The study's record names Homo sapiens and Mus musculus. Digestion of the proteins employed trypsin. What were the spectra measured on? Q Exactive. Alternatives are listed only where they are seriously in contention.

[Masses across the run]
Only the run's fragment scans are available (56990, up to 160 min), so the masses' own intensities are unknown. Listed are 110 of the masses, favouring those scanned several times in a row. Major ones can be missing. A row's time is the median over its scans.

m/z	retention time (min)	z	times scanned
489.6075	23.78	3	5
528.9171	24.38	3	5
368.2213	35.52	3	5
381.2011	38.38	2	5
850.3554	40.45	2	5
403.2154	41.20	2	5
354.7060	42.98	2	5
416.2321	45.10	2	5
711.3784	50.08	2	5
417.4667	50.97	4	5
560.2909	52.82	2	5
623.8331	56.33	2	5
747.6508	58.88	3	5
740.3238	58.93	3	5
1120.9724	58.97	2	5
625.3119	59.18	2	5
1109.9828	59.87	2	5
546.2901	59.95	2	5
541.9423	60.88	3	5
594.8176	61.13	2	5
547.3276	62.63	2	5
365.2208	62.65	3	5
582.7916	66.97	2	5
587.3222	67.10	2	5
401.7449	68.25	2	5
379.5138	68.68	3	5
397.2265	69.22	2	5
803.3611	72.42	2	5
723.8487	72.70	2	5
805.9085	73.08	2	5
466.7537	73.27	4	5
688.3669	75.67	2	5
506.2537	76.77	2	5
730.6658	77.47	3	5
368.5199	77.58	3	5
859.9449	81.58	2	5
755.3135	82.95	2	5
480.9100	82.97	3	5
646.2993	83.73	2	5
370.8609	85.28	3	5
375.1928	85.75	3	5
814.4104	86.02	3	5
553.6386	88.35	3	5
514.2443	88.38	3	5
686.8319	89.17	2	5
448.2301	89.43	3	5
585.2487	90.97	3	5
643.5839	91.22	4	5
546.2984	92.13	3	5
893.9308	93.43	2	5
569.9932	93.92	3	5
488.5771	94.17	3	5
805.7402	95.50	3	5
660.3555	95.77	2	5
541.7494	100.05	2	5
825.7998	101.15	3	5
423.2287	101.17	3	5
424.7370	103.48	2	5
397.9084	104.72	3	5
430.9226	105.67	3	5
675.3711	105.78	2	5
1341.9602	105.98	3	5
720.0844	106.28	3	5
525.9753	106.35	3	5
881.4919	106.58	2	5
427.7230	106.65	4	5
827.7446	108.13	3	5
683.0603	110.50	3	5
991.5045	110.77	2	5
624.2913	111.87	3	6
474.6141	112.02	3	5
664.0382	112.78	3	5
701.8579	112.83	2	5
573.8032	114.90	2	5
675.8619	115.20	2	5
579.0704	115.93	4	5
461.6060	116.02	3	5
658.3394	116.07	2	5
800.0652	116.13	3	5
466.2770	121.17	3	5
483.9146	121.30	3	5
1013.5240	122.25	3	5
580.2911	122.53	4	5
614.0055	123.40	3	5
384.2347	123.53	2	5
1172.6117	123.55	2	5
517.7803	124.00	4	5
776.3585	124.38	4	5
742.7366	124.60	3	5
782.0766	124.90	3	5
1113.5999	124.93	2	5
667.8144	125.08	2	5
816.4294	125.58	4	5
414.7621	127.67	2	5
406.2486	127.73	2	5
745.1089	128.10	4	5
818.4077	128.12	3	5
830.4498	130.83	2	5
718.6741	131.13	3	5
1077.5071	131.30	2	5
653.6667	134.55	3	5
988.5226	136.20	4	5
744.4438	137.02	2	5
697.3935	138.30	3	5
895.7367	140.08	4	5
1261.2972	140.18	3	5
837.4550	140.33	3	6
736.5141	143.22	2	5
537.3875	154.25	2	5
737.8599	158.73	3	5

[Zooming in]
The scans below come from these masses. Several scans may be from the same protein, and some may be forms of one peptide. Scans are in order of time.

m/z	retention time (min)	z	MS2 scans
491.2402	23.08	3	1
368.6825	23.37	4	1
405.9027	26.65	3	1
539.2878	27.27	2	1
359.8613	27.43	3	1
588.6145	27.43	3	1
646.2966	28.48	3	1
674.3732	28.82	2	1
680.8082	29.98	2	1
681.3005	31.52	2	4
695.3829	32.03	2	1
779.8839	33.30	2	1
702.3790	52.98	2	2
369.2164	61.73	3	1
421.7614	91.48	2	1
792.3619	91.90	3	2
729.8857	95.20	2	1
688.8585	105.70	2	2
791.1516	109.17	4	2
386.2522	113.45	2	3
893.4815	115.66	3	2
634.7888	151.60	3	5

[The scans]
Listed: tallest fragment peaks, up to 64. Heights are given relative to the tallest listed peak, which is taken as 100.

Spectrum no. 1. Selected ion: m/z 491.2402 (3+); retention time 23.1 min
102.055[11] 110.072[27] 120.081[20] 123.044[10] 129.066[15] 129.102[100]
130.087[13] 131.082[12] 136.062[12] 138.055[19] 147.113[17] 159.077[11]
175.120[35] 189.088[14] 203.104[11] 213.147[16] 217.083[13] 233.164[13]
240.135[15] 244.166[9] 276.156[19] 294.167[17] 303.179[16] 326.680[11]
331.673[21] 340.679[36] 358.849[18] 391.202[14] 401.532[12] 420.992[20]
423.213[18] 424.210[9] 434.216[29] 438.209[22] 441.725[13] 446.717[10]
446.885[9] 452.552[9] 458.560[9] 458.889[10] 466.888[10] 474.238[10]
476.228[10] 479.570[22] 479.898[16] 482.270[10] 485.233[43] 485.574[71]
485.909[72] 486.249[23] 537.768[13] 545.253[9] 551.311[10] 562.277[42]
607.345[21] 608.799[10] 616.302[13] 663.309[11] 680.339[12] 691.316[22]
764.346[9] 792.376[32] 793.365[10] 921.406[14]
Best match: RHEKETEQMQR - high
Assignments:
m/z 102.06: Imm-E
m/z 110.07: Imm-H
m/z 175.12: y(1)+
m/z 203.10: b(3)-H2O++
m/z 276.16: b(4)++
m/z 294.17: b(2)+
m/z 303.18: y(2)+
m/z 331.67: b(5)-H2O++
m/z 340.68: b(5)++
m/z 391.20: b(6)++
m/z 423.21: b(3)+
m/z 434.22: y(3)+
m/z 446.72: b(7)-H2O++
m/z 485.23: precursor-H2O+++
m/z 485.57: precursor-NH3+++
m/z 485.91: precursor-NH3+++ isotope
m/z 545.25: y(4)-NH3+
m/z 551.31: b(4)+
m/z 562.28: y(4)+
m/z 663.31: b(5)-NH3+
m/z 680.34: b(5)+
m/z 691.32: y(5)+
m/z 792.38: y(6)+
m/z 921.41: y(7)+

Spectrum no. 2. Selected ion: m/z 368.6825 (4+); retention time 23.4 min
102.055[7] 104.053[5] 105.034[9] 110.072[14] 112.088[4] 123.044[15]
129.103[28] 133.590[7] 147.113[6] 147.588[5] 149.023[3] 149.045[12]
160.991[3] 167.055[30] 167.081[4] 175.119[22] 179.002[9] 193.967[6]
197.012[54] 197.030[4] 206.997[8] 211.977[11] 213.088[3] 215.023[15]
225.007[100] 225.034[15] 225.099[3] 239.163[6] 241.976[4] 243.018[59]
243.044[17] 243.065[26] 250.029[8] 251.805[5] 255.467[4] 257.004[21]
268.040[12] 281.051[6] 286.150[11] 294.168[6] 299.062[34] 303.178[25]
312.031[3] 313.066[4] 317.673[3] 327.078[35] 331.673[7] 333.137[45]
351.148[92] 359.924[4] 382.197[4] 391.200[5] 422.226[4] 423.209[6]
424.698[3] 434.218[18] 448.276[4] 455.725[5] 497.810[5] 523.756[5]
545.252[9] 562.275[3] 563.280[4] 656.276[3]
Same neutral mass as scan 1, at another charge and at about the same time. Recurring here: that scan's b(2)+, b(3)+, b(6)++, y(1)+, y(2)+, y(3)+ and y(4)+.
Best match: RHEKETEQMQR - high
Assignments:
m/z 102.06: Imm-E
m/z 104.05: Imm-M
m/z 110.07: Imm-H
m/z 112.09: Imm-R-NH3
m/z 147.59: b(2)++
m/z 175.12: y(1)+
m/z 286.15: y(2)-NH3+
m/z 294.17: b(2)+
m/z 303.18: y(2)+
m/z 331.67: b(5)-H2O++
m/z 382.20: b(6)-H2O++
m/z 391.20: b(6)++
m/z 423.21: b(3)+
m/z 434.22: y(3)+
m/z 455.73: b(7)++
m/z 545.25: y(4)-NH3+
m/z 562.28: y(4)+

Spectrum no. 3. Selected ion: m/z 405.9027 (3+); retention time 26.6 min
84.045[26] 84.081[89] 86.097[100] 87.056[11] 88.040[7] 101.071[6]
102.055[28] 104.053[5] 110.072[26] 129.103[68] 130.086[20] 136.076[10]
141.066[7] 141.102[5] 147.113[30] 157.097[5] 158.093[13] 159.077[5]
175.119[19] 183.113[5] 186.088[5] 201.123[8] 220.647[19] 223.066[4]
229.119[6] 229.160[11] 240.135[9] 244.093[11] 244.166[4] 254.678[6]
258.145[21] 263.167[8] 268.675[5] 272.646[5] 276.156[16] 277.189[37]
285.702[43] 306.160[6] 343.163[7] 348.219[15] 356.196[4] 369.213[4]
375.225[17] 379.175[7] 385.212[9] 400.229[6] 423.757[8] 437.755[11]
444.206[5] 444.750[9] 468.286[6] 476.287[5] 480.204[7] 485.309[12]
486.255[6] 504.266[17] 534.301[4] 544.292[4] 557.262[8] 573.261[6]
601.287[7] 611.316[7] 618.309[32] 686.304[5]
Best match: KKEVINEVEK - high
Assignments:
m/z 84.05: Imm-E-H2O
m/z 84.08: Imm-K-NH3
m/z 86.10: Imm-L/I
m/z 87.06: Imm-N
m/z 102.06: Imm-E
m/z 129.10: b(2)++
m/z 130.09: y(1)-NH3+
m/z 147.11: y(1)+
m/z 258.15: y(2)-H2O+
m/z 276.16: y(2)+
m/z 343.16: int. NEV
m/z 369.21: b(3)-NH3+
m/z 375.23: y(3)+
m/z 400.23: precursor-NH3+++
m/z 468.29: b(4)-NH3+
m/z 485.31: b(4)+
m/z 486.26: y(4)-H2O+
m/z 504.27: y(4)+
m/z 601.29: y(5)-NH3+
m/z 618.31: y(5)+

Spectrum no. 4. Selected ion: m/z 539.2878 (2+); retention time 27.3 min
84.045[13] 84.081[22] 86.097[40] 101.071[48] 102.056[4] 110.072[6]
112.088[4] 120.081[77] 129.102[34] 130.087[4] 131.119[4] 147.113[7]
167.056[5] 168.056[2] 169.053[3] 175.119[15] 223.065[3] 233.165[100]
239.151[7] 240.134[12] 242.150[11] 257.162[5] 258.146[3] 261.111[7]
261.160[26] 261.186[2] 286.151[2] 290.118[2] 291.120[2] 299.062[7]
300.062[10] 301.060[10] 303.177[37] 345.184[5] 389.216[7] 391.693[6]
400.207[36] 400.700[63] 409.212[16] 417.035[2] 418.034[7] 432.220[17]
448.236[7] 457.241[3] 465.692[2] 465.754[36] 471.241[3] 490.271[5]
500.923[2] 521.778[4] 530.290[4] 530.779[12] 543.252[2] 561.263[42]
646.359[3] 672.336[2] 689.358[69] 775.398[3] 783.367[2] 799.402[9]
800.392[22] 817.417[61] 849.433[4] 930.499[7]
Best match: FLQKEEQR - high
Assignments:
m/z 84.05: Imm-E-H2O
m/z 84.08: Imm-K-NH3
m/z 86.10: Imm-L/I
m/z 101.07: Imm-Q
m/z 102.06: Imm-E
m/z 112.09: Imm-R-NH3
m/z 120.08: Imm-F
m/z 175.12: y(1)+
m/z 233.17: a(2)+
m/z 240.13: int. KE-H2O
m/z 242.15: int. LQ
m/z 257.16: int. QK
m/z 258.15: int. KE
m/z 261.16: b(2)+
m/z 286.15: y(2)-NH3+
m/z 303.18: y(2)+
m/z 345.18: y(5)++
m/z 389.22: b(3)+
m/z 400.21: y(6)-H2O++
m/z 400.70: y(6)-NH3++
m/z 409.21: y(6)++
m/z 432.22: y(3)+
m/z 457.24: y(7)-NH3++
m/z 465.75: y(7)++
m/z 530.78: precursor-NH3++
m/z 543.25: y(4)-H2O+
m/z 561.26: y(4)+
m/z 646.36: b(5)+
m/z 672.34: y(5)-NH3+
m/z 689.36: y(5)+
m/z 775.40: b(6)+
m/z 799.40: y(6)-H2O+
m/z 800.39: y(6)-NH3+
m/z 817.42: y(6)+
m/z 930.50: y(7)+

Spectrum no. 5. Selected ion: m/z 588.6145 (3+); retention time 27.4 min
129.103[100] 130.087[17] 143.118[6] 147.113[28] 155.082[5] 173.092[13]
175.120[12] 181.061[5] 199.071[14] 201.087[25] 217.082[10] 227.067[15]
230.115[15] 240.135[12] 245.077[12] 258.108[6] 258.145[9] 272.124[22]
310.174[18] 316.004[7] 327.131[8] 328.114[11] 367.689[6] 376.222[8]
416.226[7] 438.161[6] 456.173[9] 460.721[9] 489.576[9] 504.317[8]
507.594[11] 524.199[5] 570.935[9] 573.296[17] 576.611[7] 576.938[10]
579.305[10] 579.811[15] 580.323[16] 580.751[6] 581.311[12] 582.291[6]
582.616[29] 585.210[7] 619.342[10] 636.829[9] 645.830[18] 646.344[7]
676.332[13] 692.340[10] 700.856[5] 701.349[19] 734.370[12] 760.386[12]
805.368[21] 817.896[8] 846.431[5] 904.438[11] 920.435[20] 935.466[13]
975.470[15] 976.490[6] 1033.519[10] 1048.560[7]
Best match: EDTQEKLGEDDKTQK - high
Assignments:
m/z 129.10: y(1)-H2O+
m/z 130.09: y(1)-NH3+
m/z 147.11: y(1)+
m/z 217.08: a(2)+
m/z 227.07: b(2)-H2O+
m/z 230.12: int. TQ
m/z 245.08: b(2)+
m/z 258.11: int. QE
m/z 258.15: y(2)-NH3+
m/z 310.17: y(5)++
m/z 328.11: b(3)-H2O+
m/z 367.69: y(6)++
m/z 376.22: y(3)+
m/z 456.17: b(4)-H2O+
m/z 460.72: y(8)++
m/z 504.32: y(4)+
m/z 581.31: y(10)++
m/z 582.62: precursor-H2O+++
m/z 619.34: y(5)+
m/z 636.83: y(11)-H2O++
m/z 645.83: y(11)++
m/z 700.86: y(12)-H2O++
m/z 701.35: y(12)-NH3++
m/z 734.37: y(6)+
m/z 760.39: y(13)++
m/z 817.90: y(14)++
m/z 920.44: y(8)+
m/z 1033.52: y(9)+

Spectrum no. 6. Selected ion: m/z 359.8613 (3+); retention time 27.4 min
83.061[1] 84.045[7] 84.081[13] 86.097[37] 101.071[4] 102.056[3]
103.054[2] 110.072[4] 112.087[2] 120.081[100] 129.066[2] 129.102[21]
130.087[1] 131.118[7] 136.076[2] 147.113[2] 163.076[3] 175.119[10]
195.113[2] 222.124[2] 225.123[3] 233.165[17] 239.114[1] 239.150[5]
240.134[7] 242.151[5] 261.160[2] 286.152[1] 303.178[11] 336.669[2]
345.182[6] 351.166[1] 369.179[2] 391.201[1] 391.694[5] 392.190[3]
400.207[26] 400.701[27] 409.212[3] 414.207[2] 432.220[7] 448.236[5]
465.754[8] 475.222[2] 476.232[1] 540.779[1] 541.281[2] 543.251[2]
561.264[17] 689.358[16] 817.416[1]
The same neutral mass as scan 4, at another charge and at about the same time. Shared peaks include that scan's y(2)+, y(3)+, y(4)+, y(5)+, y(5)++, y(6)+, y(6)++ and y(7)++.
Best match: FLQKEEQR - high
Assignments:
m/z 84.05: Imm-E-H2O
m/z 84.08: Imm-K-NH3
m/z 86.10: Imm-L/I
m/z 101.07: Imm-Q
m/z 102.06: Imm-E
m/z 112.09: Imm-R-NH3
m/z 120.08: Imm-F
m/z 175.12: y(1)+
m/z 233.17: a(2)+
m/z 242.15: int. LQ
m/z 261.16: b(2)+
m/z 286.15: y(2)-NH3+
m/z 303.18: y(2)+
m/z 336.67: y(5)-NH3++
m/z 345.18: y(5)++
m/z 400.21: y(6)-H2O++
m/z 400.70: y(6)-NH3++
m/z 409.21: y(6)++
m/z 414.21: y(3)-H2O+
m/z 432.22: y(3)+
m/z 465.75: y(7)++
m/z 543.25: y(4)-H2O+
m/z 561.26: y(4)+
m/z 689.36: y(5)+
m/z 817.42: y(6)+

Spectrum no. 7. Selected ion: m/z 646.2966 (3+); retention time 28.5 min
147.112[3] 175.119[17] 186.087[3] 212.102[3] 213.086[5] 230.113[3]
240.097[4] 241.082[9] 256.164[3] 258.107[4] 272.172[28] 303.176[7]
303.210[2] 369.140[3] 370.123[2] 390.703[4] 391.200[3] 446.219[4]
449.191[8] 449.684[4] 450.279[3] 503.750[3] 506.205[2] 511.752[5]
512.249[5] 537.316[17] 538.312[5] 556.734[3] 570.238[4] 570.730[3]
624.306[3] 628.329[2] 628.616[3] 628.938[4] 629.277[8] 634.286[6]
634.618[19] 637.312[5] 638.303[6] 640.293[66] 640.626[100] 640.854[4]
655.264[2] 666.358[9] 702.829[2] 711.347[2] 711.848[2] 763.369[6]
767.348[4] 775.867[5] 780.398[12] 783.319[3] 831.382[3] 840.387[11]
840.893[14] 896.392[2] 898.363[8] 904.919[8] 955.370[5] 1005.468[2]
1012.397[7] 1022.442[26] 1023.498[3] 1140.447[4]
Best match: QEEERQDGGQNESFKR - high
Assignments:
m/z 175.12: y(1)+
m/z 186.09: int. GQ
m/z 230.11: a(2)+
m/z 240.10: b(2)-H2O+
m/z 241.08: b(2)-NH3+
m/z 258.11: b(2)+
m/z 303.21: y(2)+
m/z 369.14: b(3)-H2O+
m/z 370.12: b(3)-NH3+
m/z 390.70: y(6)++
m/z 446.22: y(7)-NH3++
m/z 449.19: b(7)-H2O++
m/z 449.68: b(7)-NH3++
m/z 450.28: y(3)+
m/z 506.21: b(9)-H2O++
m/z 511.75: y(9)++
m/z 512.25: y(9)++ isotope
m/z 537.32: y(4)+
m/z 570.24: b(10)-H2O++
m/z 570.73: b(10)-NH3++
m/z 640.29: precursor-H2O+++
m/z 640.63: precursor-NH3+++
m/z 655.26: b(5)-NH3+
m/z 666.36: y(5)+
m/z 702.83: y(12)-NH3++
m/z 711.35: y(12)++
m/z 711.85: y(12)++ isotope
m/z 763.37: y(6)-NH3+
m/z 767.35: y(13)-NH3++
m/z 775.87: y(13)++
m/z 780.40: y(6)+
m/z 783.32: b(6)-NH3+
m/z 831.38: y(14)-H2O++
m/z 840.39: y(14)++
m/z 840.89: y(14)++ isotope
m/z 896.39: y(15)-NH3++
m/z 898.36: b(7)-NH3+
m/z 904.92: y(15)++
m/z 955.37: b(8)-NH3+
m/z 1005.47: y(9)-NH3+
m/z 1012.40: b(9)-NH3+
m/z 1140.45: b(10)-NH3+

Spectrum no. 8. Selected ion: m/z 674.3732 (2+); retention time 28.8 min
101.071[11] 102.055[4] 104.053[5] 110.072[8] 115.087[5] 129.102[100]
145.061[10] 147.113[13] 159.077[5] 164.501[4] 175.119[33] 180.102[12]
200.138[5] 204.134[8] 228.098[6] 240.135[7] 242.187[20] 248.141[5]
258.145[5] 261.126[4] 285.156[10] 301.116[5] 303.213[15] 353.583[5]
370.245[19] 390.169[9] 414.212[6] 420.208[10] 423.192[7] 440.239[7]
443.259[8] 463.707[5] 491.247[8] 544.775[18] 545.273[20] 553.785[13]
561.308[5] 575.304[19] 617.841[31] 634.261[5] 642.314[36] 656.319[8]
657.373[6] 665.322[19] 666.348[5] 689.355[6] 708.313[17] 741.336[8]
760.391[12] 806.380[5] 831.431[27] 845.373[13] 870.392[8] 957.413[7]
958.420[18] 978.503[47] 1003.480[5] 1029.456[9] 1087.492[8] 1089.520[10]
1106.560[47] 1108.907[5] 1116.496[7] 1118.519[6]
Best match: IKQFAAQEEKR - high
Assignments:
m/z 101.07: Imm-Q
m/z 102.06: Imm-E
m/z 175.12: y(1)+
m/z 242.19: b(2)+
m/z 303.21: y(2)+
m/z 370.25: b(3)+
m/z 544.78: y(9)-H2O++
m/z 545.27: y(9)-NH3++
m/z 553.79: y(9)++
m/z 561.31: y(4)+
m/z 617.84: y(10)++
m/z 689.36: y(5)+
m/z 760.39: y(6)+
m/z 831.43: y(7)+
m/z 978.50: y(8)+
m/z 1089.52: y(9)-NH3+
m/z 1106.56: y(9)+

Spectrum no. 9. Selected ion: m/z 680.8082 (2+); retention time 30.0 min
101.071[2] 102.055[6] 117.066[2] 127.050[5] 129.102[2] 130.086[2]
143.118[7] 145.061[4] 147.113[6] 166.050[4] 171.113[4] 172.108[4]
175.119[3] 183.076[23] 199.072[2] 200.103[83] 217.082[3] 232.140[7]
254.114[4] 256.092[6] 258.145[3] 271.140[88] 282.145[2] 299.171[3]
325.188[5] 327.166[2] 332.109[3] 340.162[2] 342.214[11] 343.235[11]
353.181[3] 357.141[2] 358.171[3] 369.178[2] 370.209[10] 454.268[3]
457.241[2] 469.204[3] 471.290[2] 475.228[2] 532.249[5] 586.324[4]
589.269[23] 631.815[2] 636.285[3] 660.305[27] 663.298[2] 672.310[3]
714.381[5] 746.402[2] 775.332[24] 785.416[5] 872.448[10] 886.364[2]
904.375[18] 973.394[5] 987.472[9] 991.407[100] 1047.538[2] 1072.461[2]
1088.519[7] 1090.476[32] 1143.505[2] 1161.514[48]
Best match: AQAVSEDAGGNEGR - high
Assignments:
m/z 101.07: Imm-Q
m/z 102.06: Imm-E
m/z 143.12: int. AV-CO
m/z 171.11: int. AV
m/z 172.11: a(2)+
m/z 175.12: y(1)+
m/z 183.08: b(2)-NH3+
m/z 199.07: int. SE-H2O
m/z 200.10: b(2)+
m/z 217.08: int. SE
m/z 232.14: y(2)+
m/z 254.11: b(3)-NH3+
m/z 258.15: int. AVS
m/z 271.14: b(3)+
m/z 299.17: int. QAV
m/z 332.11: int. SED
m/z 342.21: a(4)+
m/z 353.18: b(4)-NH3+
m/z 370.21: b(4)+
m/z 457.24: b(5)+
m/z 475.23: y(4)+
m/z 532.25: y(5)+
m/z 589.27: y(6)+
m/z 636.29: y(13)-H2O++
m/z 660.31: y(7)+
m/z 775.33: y(8)+
m/z 886.36: y(9)-H2O+
m/z 904.38: y(9)+
m/z 973.39: y(10)-H2O+
m/z 991.41: y(10)+
m/z 1072.46: y(11)-H2O+
m/z 1090.48: y(11)+
m/z 1143.51: y(12)-H2O+
m/z 1161.51: y(12)+
Probable second peptide in the scan: GSETDSAQDQPVK/2 at m/z 681.31, with b(2)+ 145.06, y(1)+ 147.11, y(3)+ 343.24, y(4)+ 471.29, y(6)+ 714.38, y(7)+ 785.42, y(8)+ 872.45, y(9)+ 987.47, y(10)+ 1088.52

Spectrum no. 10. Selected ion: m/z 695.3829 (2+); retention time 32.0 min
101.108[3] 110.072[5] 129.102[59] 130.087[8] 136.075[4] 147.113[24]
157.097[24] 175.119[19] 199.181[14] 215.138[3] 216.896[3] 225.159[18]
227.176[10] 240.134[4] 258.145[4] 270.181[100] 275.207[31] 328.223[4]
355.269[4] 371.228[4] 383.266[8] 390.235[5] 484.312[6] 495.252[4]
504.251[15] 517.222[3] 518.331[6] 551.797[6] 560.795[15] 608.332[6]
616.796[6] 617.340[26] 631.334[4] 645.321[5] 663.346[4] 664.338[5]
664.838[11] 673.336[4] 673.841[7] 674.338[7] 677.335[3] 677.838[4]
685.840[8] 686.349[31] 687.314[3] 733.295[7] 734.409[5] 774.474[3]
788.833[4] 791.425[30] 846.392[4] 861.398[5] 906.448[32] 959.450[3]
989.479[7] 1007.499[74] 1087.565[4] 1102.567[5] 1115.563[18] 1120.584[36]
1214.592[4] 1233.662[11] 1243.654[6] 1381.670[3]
Best match: GVLLTDGSEKDKK - high
Assignments:
m/z 101.11: Imm-K
m/z 129.10: a(2)+
m/z 130.09: y(1)-NH3+
m/z 147.11: y(1)+
m/z 157.10: b(2)+
m/z 199.18: int. LL-CO
m/z 215.14: int. LT
m/z 227.18: int. LL
m/z 240.13: int. EK-H2O
m/z 258.15: int. EK
m/z 270.18: b(3)+
m/z 275.21: y(2)+
m/z 328.22: int. LLT
m/z 355.27: a(4)+
m/z 383.27: b(4)+
m/z 390.24: y(3)+
m/z 484.31: b(5)+
m/z 495.25: y(9)-H2O++
m/z 504.25: y(9)++
m/z 518.33: y(4)+
m/z 560.80: y(10)++
m/z 608.33: y(11)-H2O++
m/z 617.34: y(11)++
m/z 734.41: y(6)+
m/z 791.43: y(7)+
m/z 906.45: y(8)+
m/z 989.48: y(9)-H2O+
m/z 1007.50: y(9)+
m/z 1087.57: a(11)+
m/z 1102.57: y(10)-H2O+
m/z 1115.56: b(11)+
m/z 1120.58: y(10)+
m/z 1233.66: y(11)+
m/z 1243.65: b(12)+

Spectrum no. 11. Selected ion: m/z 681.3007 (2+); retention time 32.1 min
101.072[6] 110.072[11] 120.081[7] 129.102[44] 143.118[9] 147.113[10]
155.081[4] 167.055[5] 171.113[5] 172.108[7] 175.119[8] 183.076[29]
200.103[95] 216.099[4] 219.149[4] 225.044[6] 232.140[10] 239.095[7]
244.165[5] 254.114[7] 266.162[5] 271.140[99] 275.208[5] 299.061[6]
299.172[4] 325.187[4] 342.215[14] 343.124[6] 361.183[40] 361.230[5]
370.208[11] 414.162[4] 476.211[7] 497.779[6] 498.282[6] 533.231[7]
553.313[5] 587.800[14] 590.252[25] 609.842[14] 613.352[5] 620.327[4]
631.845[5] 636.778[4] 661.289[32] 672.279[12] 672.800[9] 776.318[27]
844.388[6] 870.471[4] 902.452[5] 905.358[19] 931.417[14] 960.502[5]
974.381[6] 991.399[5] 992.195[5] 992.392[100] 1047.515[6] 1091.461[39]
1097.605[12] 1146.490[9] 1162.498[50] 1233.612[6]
Relative to scan 9, the neutral mass is about 0.98 Da heavier. The peaks in common include that scan's b(2)+, b(3)+, b(4)+, y(1)+ and y(2)+. Moved by the same mass: that scan's y(4)+ to 476.21, y(5)+ to 533.23, y(6)+ to 590.25, y(7)+ to 661.29, y(8)+ to 776.32.
Best match: AQAVSEDAGGN[Deamidated]EGR - high
Assignments:
m/z 101.07: Imm-Q
m/z 143.12: int. AV-CO
m/z 171.11: int. AV
m/z 172.11: a(2)+
m/z 175.12: y(1)+
m/z 183.08: b(2)-NH3+
m/z 200.10: b(2)+
m/z 232.14: y(2)+
m/z 254.11: b(3)-NH3+
m/z 271.14: b(3)+
m/z 299.17: int. QAV
m/z 342.22: a(4)+
m/z 361.18: y(3)+
m/z 370.21: b(4)+
m/z 476.21: y(4)+
m/z 533.23: y(5)+
m/z 590.25: y(6)+
m/z 636.78: y(13)-H2O++
m/z 661.29: y(7)+
m/z 776.32: y(8)+
m/z 905.36: y(9)+
m/z 974.38: y(10)-H2O+
m/z 992.39: y(10)+
m/z 1091.46: y(11)+
m/z 1162.50: y(12)+

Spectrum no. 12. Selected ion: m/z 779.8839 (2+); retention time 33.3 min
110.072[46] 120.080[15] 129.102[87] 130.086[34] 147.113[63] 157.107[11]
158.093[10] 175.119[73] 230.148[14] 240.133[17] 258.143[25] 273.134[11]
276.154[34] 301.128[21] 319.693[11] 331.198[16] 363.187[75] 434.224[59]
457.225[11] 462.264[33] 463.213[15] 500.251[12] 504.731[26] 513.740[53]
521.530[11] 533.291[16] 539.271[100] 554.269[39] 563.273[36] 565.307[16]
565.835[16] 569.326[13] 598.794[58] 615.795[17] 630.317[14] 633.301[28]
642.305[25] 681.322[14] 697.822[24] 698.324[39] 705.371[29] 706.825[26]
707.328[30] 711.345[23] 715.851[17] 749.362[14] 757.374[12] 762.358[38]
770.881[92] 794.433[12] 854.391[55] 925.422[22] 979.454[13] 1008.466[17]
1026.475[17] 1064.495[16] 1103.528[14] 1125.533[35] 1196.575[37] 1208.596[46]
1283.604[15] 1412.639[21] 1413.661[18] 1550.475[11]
Best match: HYRGPAGDATVASEK - high
Assignments:
m/z 110.07: Imm-H
m/z 129.10: y(1)-H2O+
m/z 130.09: y(1)-NH3+
m/z 147.11: y(1)+
m/z 258.14: y(2)-H2O+
m/z 273.13: a(2)+
m/z 276.15: y(2)+
m/z 301.13: b(2)+
m/z 363.19: y(3)+
m/z 434.22: y(4)+
m/z 457.23: b(3)+
m/z 463.21: b(9)++
m/z 504.73: b(10)-H2O++
m/z 513.74: b(10)++
m/z 533.29: y(5)+
m/z 554.27: b(11)-H2O++
m/z 563.27: b(11)++
m/z 598.79: b(12)++
m/z 633.30: b(13)-H2O++
m/z 642.31: b(13)++
m/z 697.82: b(14)-H2O++
m/z 698.32: b(14)-NH3++
m/z 705.37: y(7)+
m/z 706.83: b(14)++
m/z 707.33: b(14)++ isotope
m/z 711.35: y(14)++
m/z 770.88: precursor-H2O++
m/z 854.39: b(8)+
m/z 925.42: b(9)+
m/z 1008.47: b(10)-H2O+
m/z 1026.48: b(10)+
m/z 1125.53: b(11)+
m/z 1196.58: b(12)+
m/z 1283.60: b(13)+
m/z 1412.64: b(14)+

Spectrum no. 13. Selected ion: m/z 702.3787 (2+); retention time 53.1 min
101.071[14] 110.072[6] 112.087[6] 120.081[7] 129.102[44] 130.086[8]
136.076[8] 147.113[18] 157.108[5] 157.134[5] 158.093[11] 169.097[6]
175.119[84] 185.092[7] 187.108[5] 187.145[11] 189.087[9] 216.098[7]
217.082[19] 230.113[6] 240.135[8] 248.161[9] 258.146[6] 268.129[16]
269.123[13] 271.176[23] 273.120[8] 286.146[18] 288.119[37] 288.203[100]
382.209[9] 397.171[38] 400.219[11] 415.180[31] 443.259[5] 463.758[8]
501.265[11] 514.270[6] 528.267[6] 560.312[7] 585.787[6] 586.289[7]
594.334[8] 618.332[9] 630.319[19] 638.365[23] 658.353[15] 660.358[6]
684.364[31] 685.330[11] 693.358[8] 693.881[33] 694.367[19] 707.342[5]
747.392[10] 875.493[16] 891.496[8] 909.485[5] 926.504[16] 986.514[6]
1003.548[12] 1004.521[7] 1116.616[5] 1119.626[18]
Best match: SEAIQKELEQTK - fairly high
Assignments:
m/z 101.07: Imm-Q
m/z 129.10: y(1)-H2O+
m/z 130.09: y(1)-NH3+
m/z 147.11: y(1)+
m/z 189.09: a(2)+
m/z 217.08: b(2)+
m/z 248.16: y(2)+
m/z 288.12: b(3)+
m/z 594.33: y(10)++
m/z 747.39: y(6)+
m/z 875.49: y(7)+
m/z 986.51: y(8)-NH3+
m/z 1003.55: y(8)+
m/z 1116.62: y(9)+

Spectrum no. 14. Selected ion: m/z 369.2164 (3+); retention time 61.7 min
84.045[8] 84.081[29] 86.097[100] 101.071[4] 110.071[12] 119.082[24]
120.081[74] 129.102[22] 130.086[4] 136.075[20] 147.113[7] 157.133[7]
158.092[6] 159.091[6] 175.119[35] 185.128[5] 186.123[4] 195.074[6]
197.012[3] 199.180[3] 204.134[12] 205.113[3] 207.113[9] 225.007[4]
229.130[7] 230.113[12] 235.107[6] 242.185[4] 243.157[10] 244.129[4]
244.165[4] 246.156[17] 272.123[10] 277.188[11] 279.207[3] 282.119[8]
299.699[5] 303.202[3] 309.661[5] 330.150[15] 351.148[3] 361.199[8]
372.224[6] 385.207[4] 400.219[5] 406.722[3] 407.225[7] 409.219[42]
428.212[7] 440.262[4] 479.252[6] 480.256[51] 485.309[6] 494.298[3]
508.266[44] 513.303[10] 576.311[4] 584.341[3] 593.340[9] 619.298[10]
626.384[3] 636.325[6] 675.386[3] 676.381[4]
Best match: LKDGVLAYAR - high
Assignments:
m/z 84.08: Imm-K-NH3
m/z 86.10: Imm-L/I
m/z 136.08: Imm-Y
m/z 158.09: y(1)-NH3+
m/z 175.12: y(1)+
m/z 205.11: y(3)++
m/z 229.13: y(2)-NH3+
m/z 242.19: b(2)+
m/z 246.16: y(2)+
m/z 272.12: int. DGV
m/z 385.21: int. DGVL
m/z 400.22: int. KDGV
m/z 409.22: y(3)+
m/z 480.26: y(4)+
m/z 485.31: a(5)+
m/z 513.30: b(5)+
m/z 576.31: y(5)-NH3+
m/z 593.34: y(5)+
m/z 626.38: b(6)+
m/z 675.39: y(6)-NH3+

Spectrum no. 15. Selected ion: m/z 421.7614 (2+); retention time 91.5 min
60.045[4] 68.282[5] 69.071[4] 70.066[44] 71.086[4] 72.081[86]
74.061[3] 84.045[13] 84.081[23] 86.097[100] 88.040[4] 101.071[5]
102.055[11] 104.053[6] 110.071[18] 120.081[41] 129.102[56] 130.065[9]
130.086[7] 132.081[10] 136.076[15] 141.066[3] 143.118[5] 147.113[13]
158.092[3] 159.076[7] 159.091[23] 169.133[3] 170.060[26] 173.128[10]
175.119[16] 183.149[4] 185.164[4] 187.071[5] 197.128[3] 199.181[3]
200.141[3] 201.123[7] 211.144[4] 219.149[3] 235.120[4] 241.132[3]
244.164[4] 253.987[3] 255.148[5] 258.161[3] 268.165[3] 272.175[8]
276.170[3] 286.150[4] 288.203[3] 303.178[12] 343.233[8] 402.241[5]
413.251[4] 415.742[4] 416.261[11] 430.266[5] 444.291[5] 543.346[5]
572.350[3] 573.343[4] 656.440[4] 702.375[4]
Best match: WLISPVK - high
Assignments:
m/z 60.05: Imm-S
m/z 70.07: Imm-P
m/z 72.08: Imm-V
m/z 84.08: Imm-K-NH3
m/z 86.10: Imm-L/I
m/z 129.10: y(1)-H2O+
m/z 130.09: y(1)-NH3+
m/z 147.11: y(1)+
m/z 159.09: Imm-W
m/z 169.13: int. PV-CO
m/z 173.13: int. IS-CO
m/z 197.13: int. PV
m/z 201.12: int. IS
m/z 272.18: y(5)++
m/z 343.23: y(3)+
m/z 413.25: b(3)+
m/z 430.27: y(4)+
m/z 543.35: y(5)+
m/z 656.44: y(6)+

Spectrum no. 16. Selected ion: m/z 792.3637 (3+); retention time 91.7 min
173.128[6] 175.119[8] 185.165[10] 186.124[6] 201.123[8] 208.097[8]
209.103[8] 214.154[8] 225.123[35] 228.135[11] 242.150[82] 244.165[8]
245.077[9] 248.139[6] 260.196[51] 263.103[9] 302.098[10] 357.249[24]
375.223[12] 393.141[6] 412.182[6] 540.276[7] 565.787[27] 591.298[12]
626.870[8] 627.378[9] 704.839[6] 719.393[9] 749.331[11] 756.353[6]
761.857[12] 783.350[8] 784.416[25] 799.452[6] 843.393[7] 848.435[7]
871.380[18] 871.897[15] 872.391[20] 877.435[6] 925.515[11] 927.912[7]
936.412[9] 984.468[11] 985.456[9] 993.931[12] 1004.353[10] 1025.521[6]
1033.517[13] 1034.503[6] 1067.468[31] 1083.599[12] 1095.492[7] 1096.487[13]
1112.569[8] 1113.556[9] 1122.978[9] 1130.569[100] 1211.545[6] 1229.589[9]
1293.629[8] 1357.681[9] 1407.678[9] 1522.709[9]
Best match: IQFDEGYDNYPGQEKTDDLK - high
Assignments:
m/z 214.15: a(2)+
m/z 225.12: b(2)-NH3+
m/z 242.15: b(2)+
m/z 245.08: int. DE
m/z 260.20: y(2)+
m/z 263.10: int. FD
m/z 302.10: int. DEG
m/z 375.22: y(3)+
m/z 393.14: int. YDN
m/z 412.18: int. PGQE
m/z 540.28: int. PGQEK
m/z 565.79: y(10)++
m/z 591.30: y(5)+
m/z 719.39: y(6)+
m/z 761.86: y(13)++
m/z 843.39: y(14)++
m/z 848.44: y(7)+
m/z 871.90: y(15)++
m/z 872.39: y(15)++ isotope
m/z 927.91: y(16)-NH3++
m/z 936.41: y(16)++
m/z 993.93: y(17)++
m/z 1033.52: y(9)+
m/z 1067.47: y(18)++
m/z 1112.57: y(10)-H2O+
m/z 1122.98: y(19)-NH3++
m/z 1130.57: y(10)+
m/z 1293.63: y(11)+
m/z 1407.68: y(12)+
m/z 1522.71: y(13)+

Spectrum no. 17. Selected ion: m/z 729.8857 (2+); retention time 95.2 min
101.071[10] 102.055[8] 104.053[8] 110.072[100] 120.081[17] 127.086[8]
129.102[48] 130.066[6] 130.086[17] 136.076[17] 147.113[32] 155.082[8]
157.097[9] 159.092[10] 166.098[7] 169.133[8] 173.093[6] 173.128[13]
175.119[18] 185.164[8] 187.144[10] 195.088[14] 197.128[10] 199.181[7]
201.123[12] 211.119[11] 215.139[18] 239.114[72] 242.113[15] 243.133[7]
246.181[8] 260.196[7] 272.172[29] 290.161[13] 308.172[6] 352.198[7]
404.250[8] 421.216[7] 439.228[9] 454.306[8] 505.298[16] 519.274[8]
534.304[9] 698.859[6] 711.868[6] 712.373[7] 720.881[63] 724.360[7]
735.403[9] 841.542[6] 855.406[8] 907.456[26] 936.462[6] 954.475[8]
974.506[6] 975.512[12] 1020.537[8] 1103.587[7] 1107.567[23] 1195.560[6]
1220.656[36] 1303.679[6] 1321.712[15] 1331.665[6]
Best match: HTLSIGDMVTGTVK - high
Assignments:
m/z 104.05: Imm-M
m/z 110.07: Imm-H
m/z 129.10: y(1)-H2O+
m/z 130.09: y(1)-NH3+
m/z 147.11: y(1)+
m/z 173.13: int. LS-CO
m/z 187.14: int. TL-CO
m/z 197.13: int. TL-H2O
m/z 201.12: int. LS
m/z 211.12: a(2)+
m/z 215.14: int. TL
m/z 239.11: b(2)+
m/z 246.18: y(2)+
m/z 352.20: b(3)+
m/z 404.25: y(4)+
m/z 421.22: b(4)-H2O+
m/z 439.23: b(4)+
m/z 505.30: y(5)+
m/z 534.30: b(5)-H2O+
m/z 720.88: precursor-H2O++
m/z 724.36: b(7)+
m/z 735.40: y(7)+
m/z 855.41: b(8)+
m/z 907.46: y(9)+
m/z 936.46: b(9)-H2O+
m/z 954.48: b(9)+
m/z 1020.54: y(10)+
m/z 1107.57: y(11)+
m/z 1220.66: y(12)+
m/z 1321.71: y(13)+

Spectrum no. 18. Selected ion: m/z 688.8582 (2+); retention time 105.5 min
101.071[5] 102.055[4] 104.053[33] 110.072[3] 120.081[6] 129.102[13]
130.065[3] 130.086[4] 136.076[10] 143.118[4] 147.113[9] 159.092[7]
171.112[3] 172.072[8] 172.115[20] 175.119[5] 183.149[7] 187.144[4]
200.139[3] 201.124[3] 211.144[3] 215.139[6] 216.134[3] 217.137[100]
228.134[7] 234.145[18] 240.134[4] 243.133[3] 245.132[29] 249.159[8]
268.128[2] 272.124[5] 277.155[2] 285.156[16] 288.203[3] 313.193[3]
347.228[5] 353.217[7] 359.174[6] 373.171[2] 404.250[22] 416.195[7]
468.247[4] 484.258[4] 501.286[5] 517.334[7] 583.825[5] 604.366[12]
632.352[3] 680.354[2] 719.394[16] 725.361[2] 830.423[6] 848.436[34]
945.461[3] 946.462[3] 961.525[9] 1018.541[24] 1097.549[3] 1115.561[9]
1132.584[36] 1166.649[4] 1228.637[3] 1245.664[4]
Best match: MLNGLEDSIGLSK - high
Assignments:
m/z 102.06: Imm-E
m/z 104.05: Imm-M
m/z 129.10: y(1)-H2O+
m/z 130.09: y(1)-NH3+
m/z 143.12: int. GL-CO
m/z 147.11: y(1)+
m/z 171.11: int. GL
m/z 172.07: int. NG
m/z 200.14: int. LN-CO
m/z 201.12: int. SI
m/z 215.14: int. LE-CO
m/z 216.13: y(2)-H2O+
m/z 217.14: a(2)+
m/z 228.13: int. LN
m/z 234.15: y(2)+
m/z 243.13: int. LE
m/z 245.13: b(2)+
m/z 285.16: int. LNG
m/z 347.23: y(3)+
m/z 359.17: b(3)+
m/z 373.17: int. DSIG
m/z 404.25: y(4)+
m/z 416.20: b(4)+
m/z 517.33: y(5)+
m/z 604.37: y(6)+
m/z 719.39: y(7)+
m/z 830.42: y(8)-H2O+
m/z 848.44: y(8)+
m/z 961.53: y(9)+
m/z 1018.54: y(10)+
m/z 1115.56: y(11)-NH3+
m/z 1132.58: y(11)+
m/z 1228.64: y(12)-NH3+
m/z 1245.66: y(12)+

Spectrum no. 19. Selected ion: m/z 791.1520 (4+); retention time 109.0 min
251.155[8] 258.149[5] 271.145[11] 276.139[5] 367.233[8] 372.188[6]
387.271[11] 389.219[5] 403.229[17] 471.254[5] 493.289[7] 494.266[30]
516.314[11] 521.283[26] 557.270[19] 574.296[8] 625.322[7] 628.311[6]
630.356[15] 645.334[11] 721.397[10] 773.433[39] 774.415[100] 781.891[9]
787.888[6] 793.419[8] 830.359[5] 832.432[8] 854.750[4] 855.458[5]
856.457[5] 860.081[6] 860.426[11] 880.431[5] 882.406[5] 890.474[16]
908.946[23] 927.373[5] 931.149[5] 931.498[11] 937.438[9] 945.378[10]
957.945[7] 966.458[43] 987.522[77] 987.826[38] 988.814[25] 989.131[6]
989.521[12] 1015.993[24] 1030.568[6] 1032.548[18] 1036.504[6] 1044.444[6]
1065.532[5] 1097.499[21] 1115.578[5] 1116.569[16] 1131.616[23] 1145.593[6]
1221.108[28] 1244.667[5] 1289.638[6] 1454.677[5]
Best match: SLGNVIHPDVVVN[Deamidated]GGQDQSKEPPYGADVLR - high
Assignments:
m/z 372.19: b(4)+
m/z 387.27: y(3)+
m/z 471.25: b(5)+
m/z 494.27: y(9)++
m/z 625.32: int. PDVVVN[Deamidated]
m/z 630.36: y(6)+
m/z 721.40: b(7)+
m/z 787.89: y(14)++
m/z 793.42: y(7)+
m/z 860.08: y(24)+++
m/z 880.43: y(16)++
m/z 890.47: y(8)+
m/z 908.95: y(17)++
m/z 957.95: y(18)-NH3++
m/z 966.46: y(18)++
m/z 987.52: y(9)+
m/z 987.83: y(28)+++
m/z 1015.99: y(19)++
m/z 1032.55: b(10)+
m/z 1065.53: y(20)++
m/z 1116.57: y(10)+
m/z 1131.62: b(11)+
m/z 1221.11: y(23)++
m/z 1244.67: y(11)+
m/z 1289.64: y(24)++

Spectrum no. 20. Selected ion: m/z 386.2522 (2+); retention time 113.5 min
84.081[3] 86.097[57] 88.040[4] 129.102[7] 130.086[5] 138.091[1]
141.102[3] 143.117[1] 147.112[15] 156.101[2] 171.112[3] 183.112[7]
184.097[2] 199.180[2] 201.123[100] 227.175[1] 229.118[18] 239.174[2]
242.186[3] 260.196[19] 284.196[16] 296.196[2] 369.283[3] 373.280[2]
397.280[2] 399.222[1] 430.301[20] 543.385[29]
Best match: DLLGIIK - fairly high; or DLLGLLK - very low
Assignments under the best match:
m/z 84.08: Imm-K-NH3
m/z 86.10: Imm-L/I
m/z 88.04: a(1)+
m/z 129.10: y(1)-H2O+
m/z 130.09: y(1)-NH3+
m/z 143.12: int. LG-CO
m/z 147.11: y(1)+
m/z 171.11: int. LG
m/z 199.18: int. LL-CO
m/z 201.12: a(2)+
m/z 227.18: int. LL
m/z 229.12: b(2)+
m/z 242.19: y(2)-H2O+
m/z 260.20: y(2)+
m/z 284.20: int. LLG
m/z 373.28: y(3)+
m/z 397.28: int. LLGI
m/z 399.22: b(4)+
m/z 430.30: y(4)+
m/z 543.39: y(5)+

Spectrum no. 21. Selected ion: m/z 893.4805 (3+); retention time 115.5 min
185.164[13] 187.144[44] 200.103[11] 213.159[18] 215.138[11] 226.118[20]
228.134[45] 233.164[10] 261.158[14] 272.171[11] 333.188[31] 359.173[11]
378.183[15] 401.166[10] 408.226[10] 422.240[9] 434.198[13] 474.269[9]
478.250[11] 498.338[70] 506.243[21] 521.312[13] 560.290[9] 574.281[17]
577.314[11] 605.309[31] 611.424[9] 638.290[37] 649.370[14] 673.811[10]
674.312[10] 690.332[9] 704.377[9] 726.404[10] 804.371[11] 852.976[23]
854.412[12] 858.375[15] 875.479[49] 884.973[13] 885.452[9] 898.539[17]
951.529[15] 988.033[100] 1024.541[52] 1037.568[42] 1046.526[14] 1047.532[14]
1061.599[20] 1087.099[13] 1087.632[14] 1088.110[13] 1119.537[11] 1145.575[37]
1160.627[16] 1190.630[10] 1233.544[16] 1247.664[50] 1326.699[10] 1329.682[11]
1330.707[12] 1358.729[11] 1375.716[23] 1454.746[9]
Best match: GAVMFVVPQPVVQSSKPPVVSPN[Deamidated]GTR - fairly high
Assignments:
m/z 228.13: b(3)+
m/z 333.19: y(3)+
m/z 359.17: b(4)+
m/z 378.18: int. VMF
m/z 422.24: int. VPQP
m/z 478.25: a(5)+
m/z 506.24: b(5)+
m/z 577.31: a(6)+
m/z 605.31: b(6)+
m/z 704.38: b(7)+
m/z 875.48: y(17)++
m/z 988.03: y(19)++
m/z 1024.54: y(10)+
m/z 1037.57: y(20)++
m/z 1087.10: y(21)++
m/z 1160.63: y(22)++
m/z 1326.70: y(13)+
m/z 1454.75: y(14)+

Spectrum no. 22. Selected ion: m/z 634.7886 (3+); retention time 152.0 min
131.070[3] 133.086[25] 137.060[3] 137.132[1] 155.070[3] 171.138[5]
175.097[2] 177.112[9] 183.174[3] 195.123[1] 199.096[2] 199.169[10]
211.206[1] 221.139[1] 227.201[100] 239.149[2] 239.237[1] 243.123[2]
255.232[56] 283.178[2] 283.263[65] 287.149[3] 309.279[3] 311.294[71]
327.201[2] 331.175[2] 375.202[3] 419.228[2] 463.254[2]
Best match: unidentified

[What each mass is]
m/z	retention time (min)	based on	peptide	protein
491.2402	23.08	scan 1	RHEKETEQMQR	SLK
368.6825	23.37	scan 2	RHEKETEQMQR	SLK
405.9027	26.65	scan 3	KKEVINEVEK	SLK
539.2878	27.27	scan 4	FLQKEEQR	SLK
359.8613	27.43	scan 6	FLQKEEQR	SLK
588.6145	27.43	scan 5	EDTQEKLGEDDKTQK	SLK
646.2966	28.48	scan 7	QEEERQDGGQNESFKR	DDX46
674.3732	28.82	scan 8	IKQFAAQEEKR	SLK
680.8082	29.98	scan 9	AQAVSEDAGGNEGR	EIF3B
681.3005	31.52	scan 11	AQAVSEDAGGN[Deamidated]EGR	EIF3B
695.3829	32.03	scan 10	GVLLTDGSEKDKK	SMARCA4
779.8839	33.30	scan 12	HYRGPAGDATVASEK	SLC1A5
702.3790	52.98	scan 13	SEAIQKELEQTK	SUN1
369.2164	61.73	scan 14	LKDGVLAYAR	PDCD11
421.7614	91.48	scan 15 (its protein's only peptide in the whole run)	WLISPVK	HJURP (rests on one peptide)
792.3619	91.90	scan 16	IQFDEGYDNYPGQEKTDDLK	MRPS31
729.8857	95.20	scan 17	HTLSIGDMVTGTVK	PDCD11
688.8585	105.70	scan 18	MLNGLEDSIGLSK	LRPPRC
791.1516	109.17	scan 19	SLGNVIHPDVVVN[Deamidated]GGQDQSKEPPYGADVLR	IARS2
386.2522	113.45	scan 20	DLLGIIK	MRPS31 (or a close relative)
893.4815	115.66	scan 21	GAVMFVVPQPVVQSSKPPVVSPN[Deamidated]GTR	KLF10
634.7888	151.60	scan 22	unassigned	-

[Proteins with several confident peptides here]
- Scans 1, 2, 3, 4, 5, 6 and 8: 5 peptides of STE20-like serine/threonine-protein kinase (SLK, Q9H2G2). These scans cover residues 525-539, 836-843, 926-935, 1041-1051 and 1105-1115 of its 1235 residues.
- Scans 14 and 17: 2 peptides of Protein RRP5 homolog (PDCD11, Q14690). These scans cover residues 386-395 and 1031-1044 of its 1871 residues.
- Scans 16 and 20: 2 peptides of Small ribosomal subunit protein mS31 (MRPS31, Q92665). These scans cover residues 98-104 and 226-245 of its 395 residues. 1 of the peptides could also come from a close relative.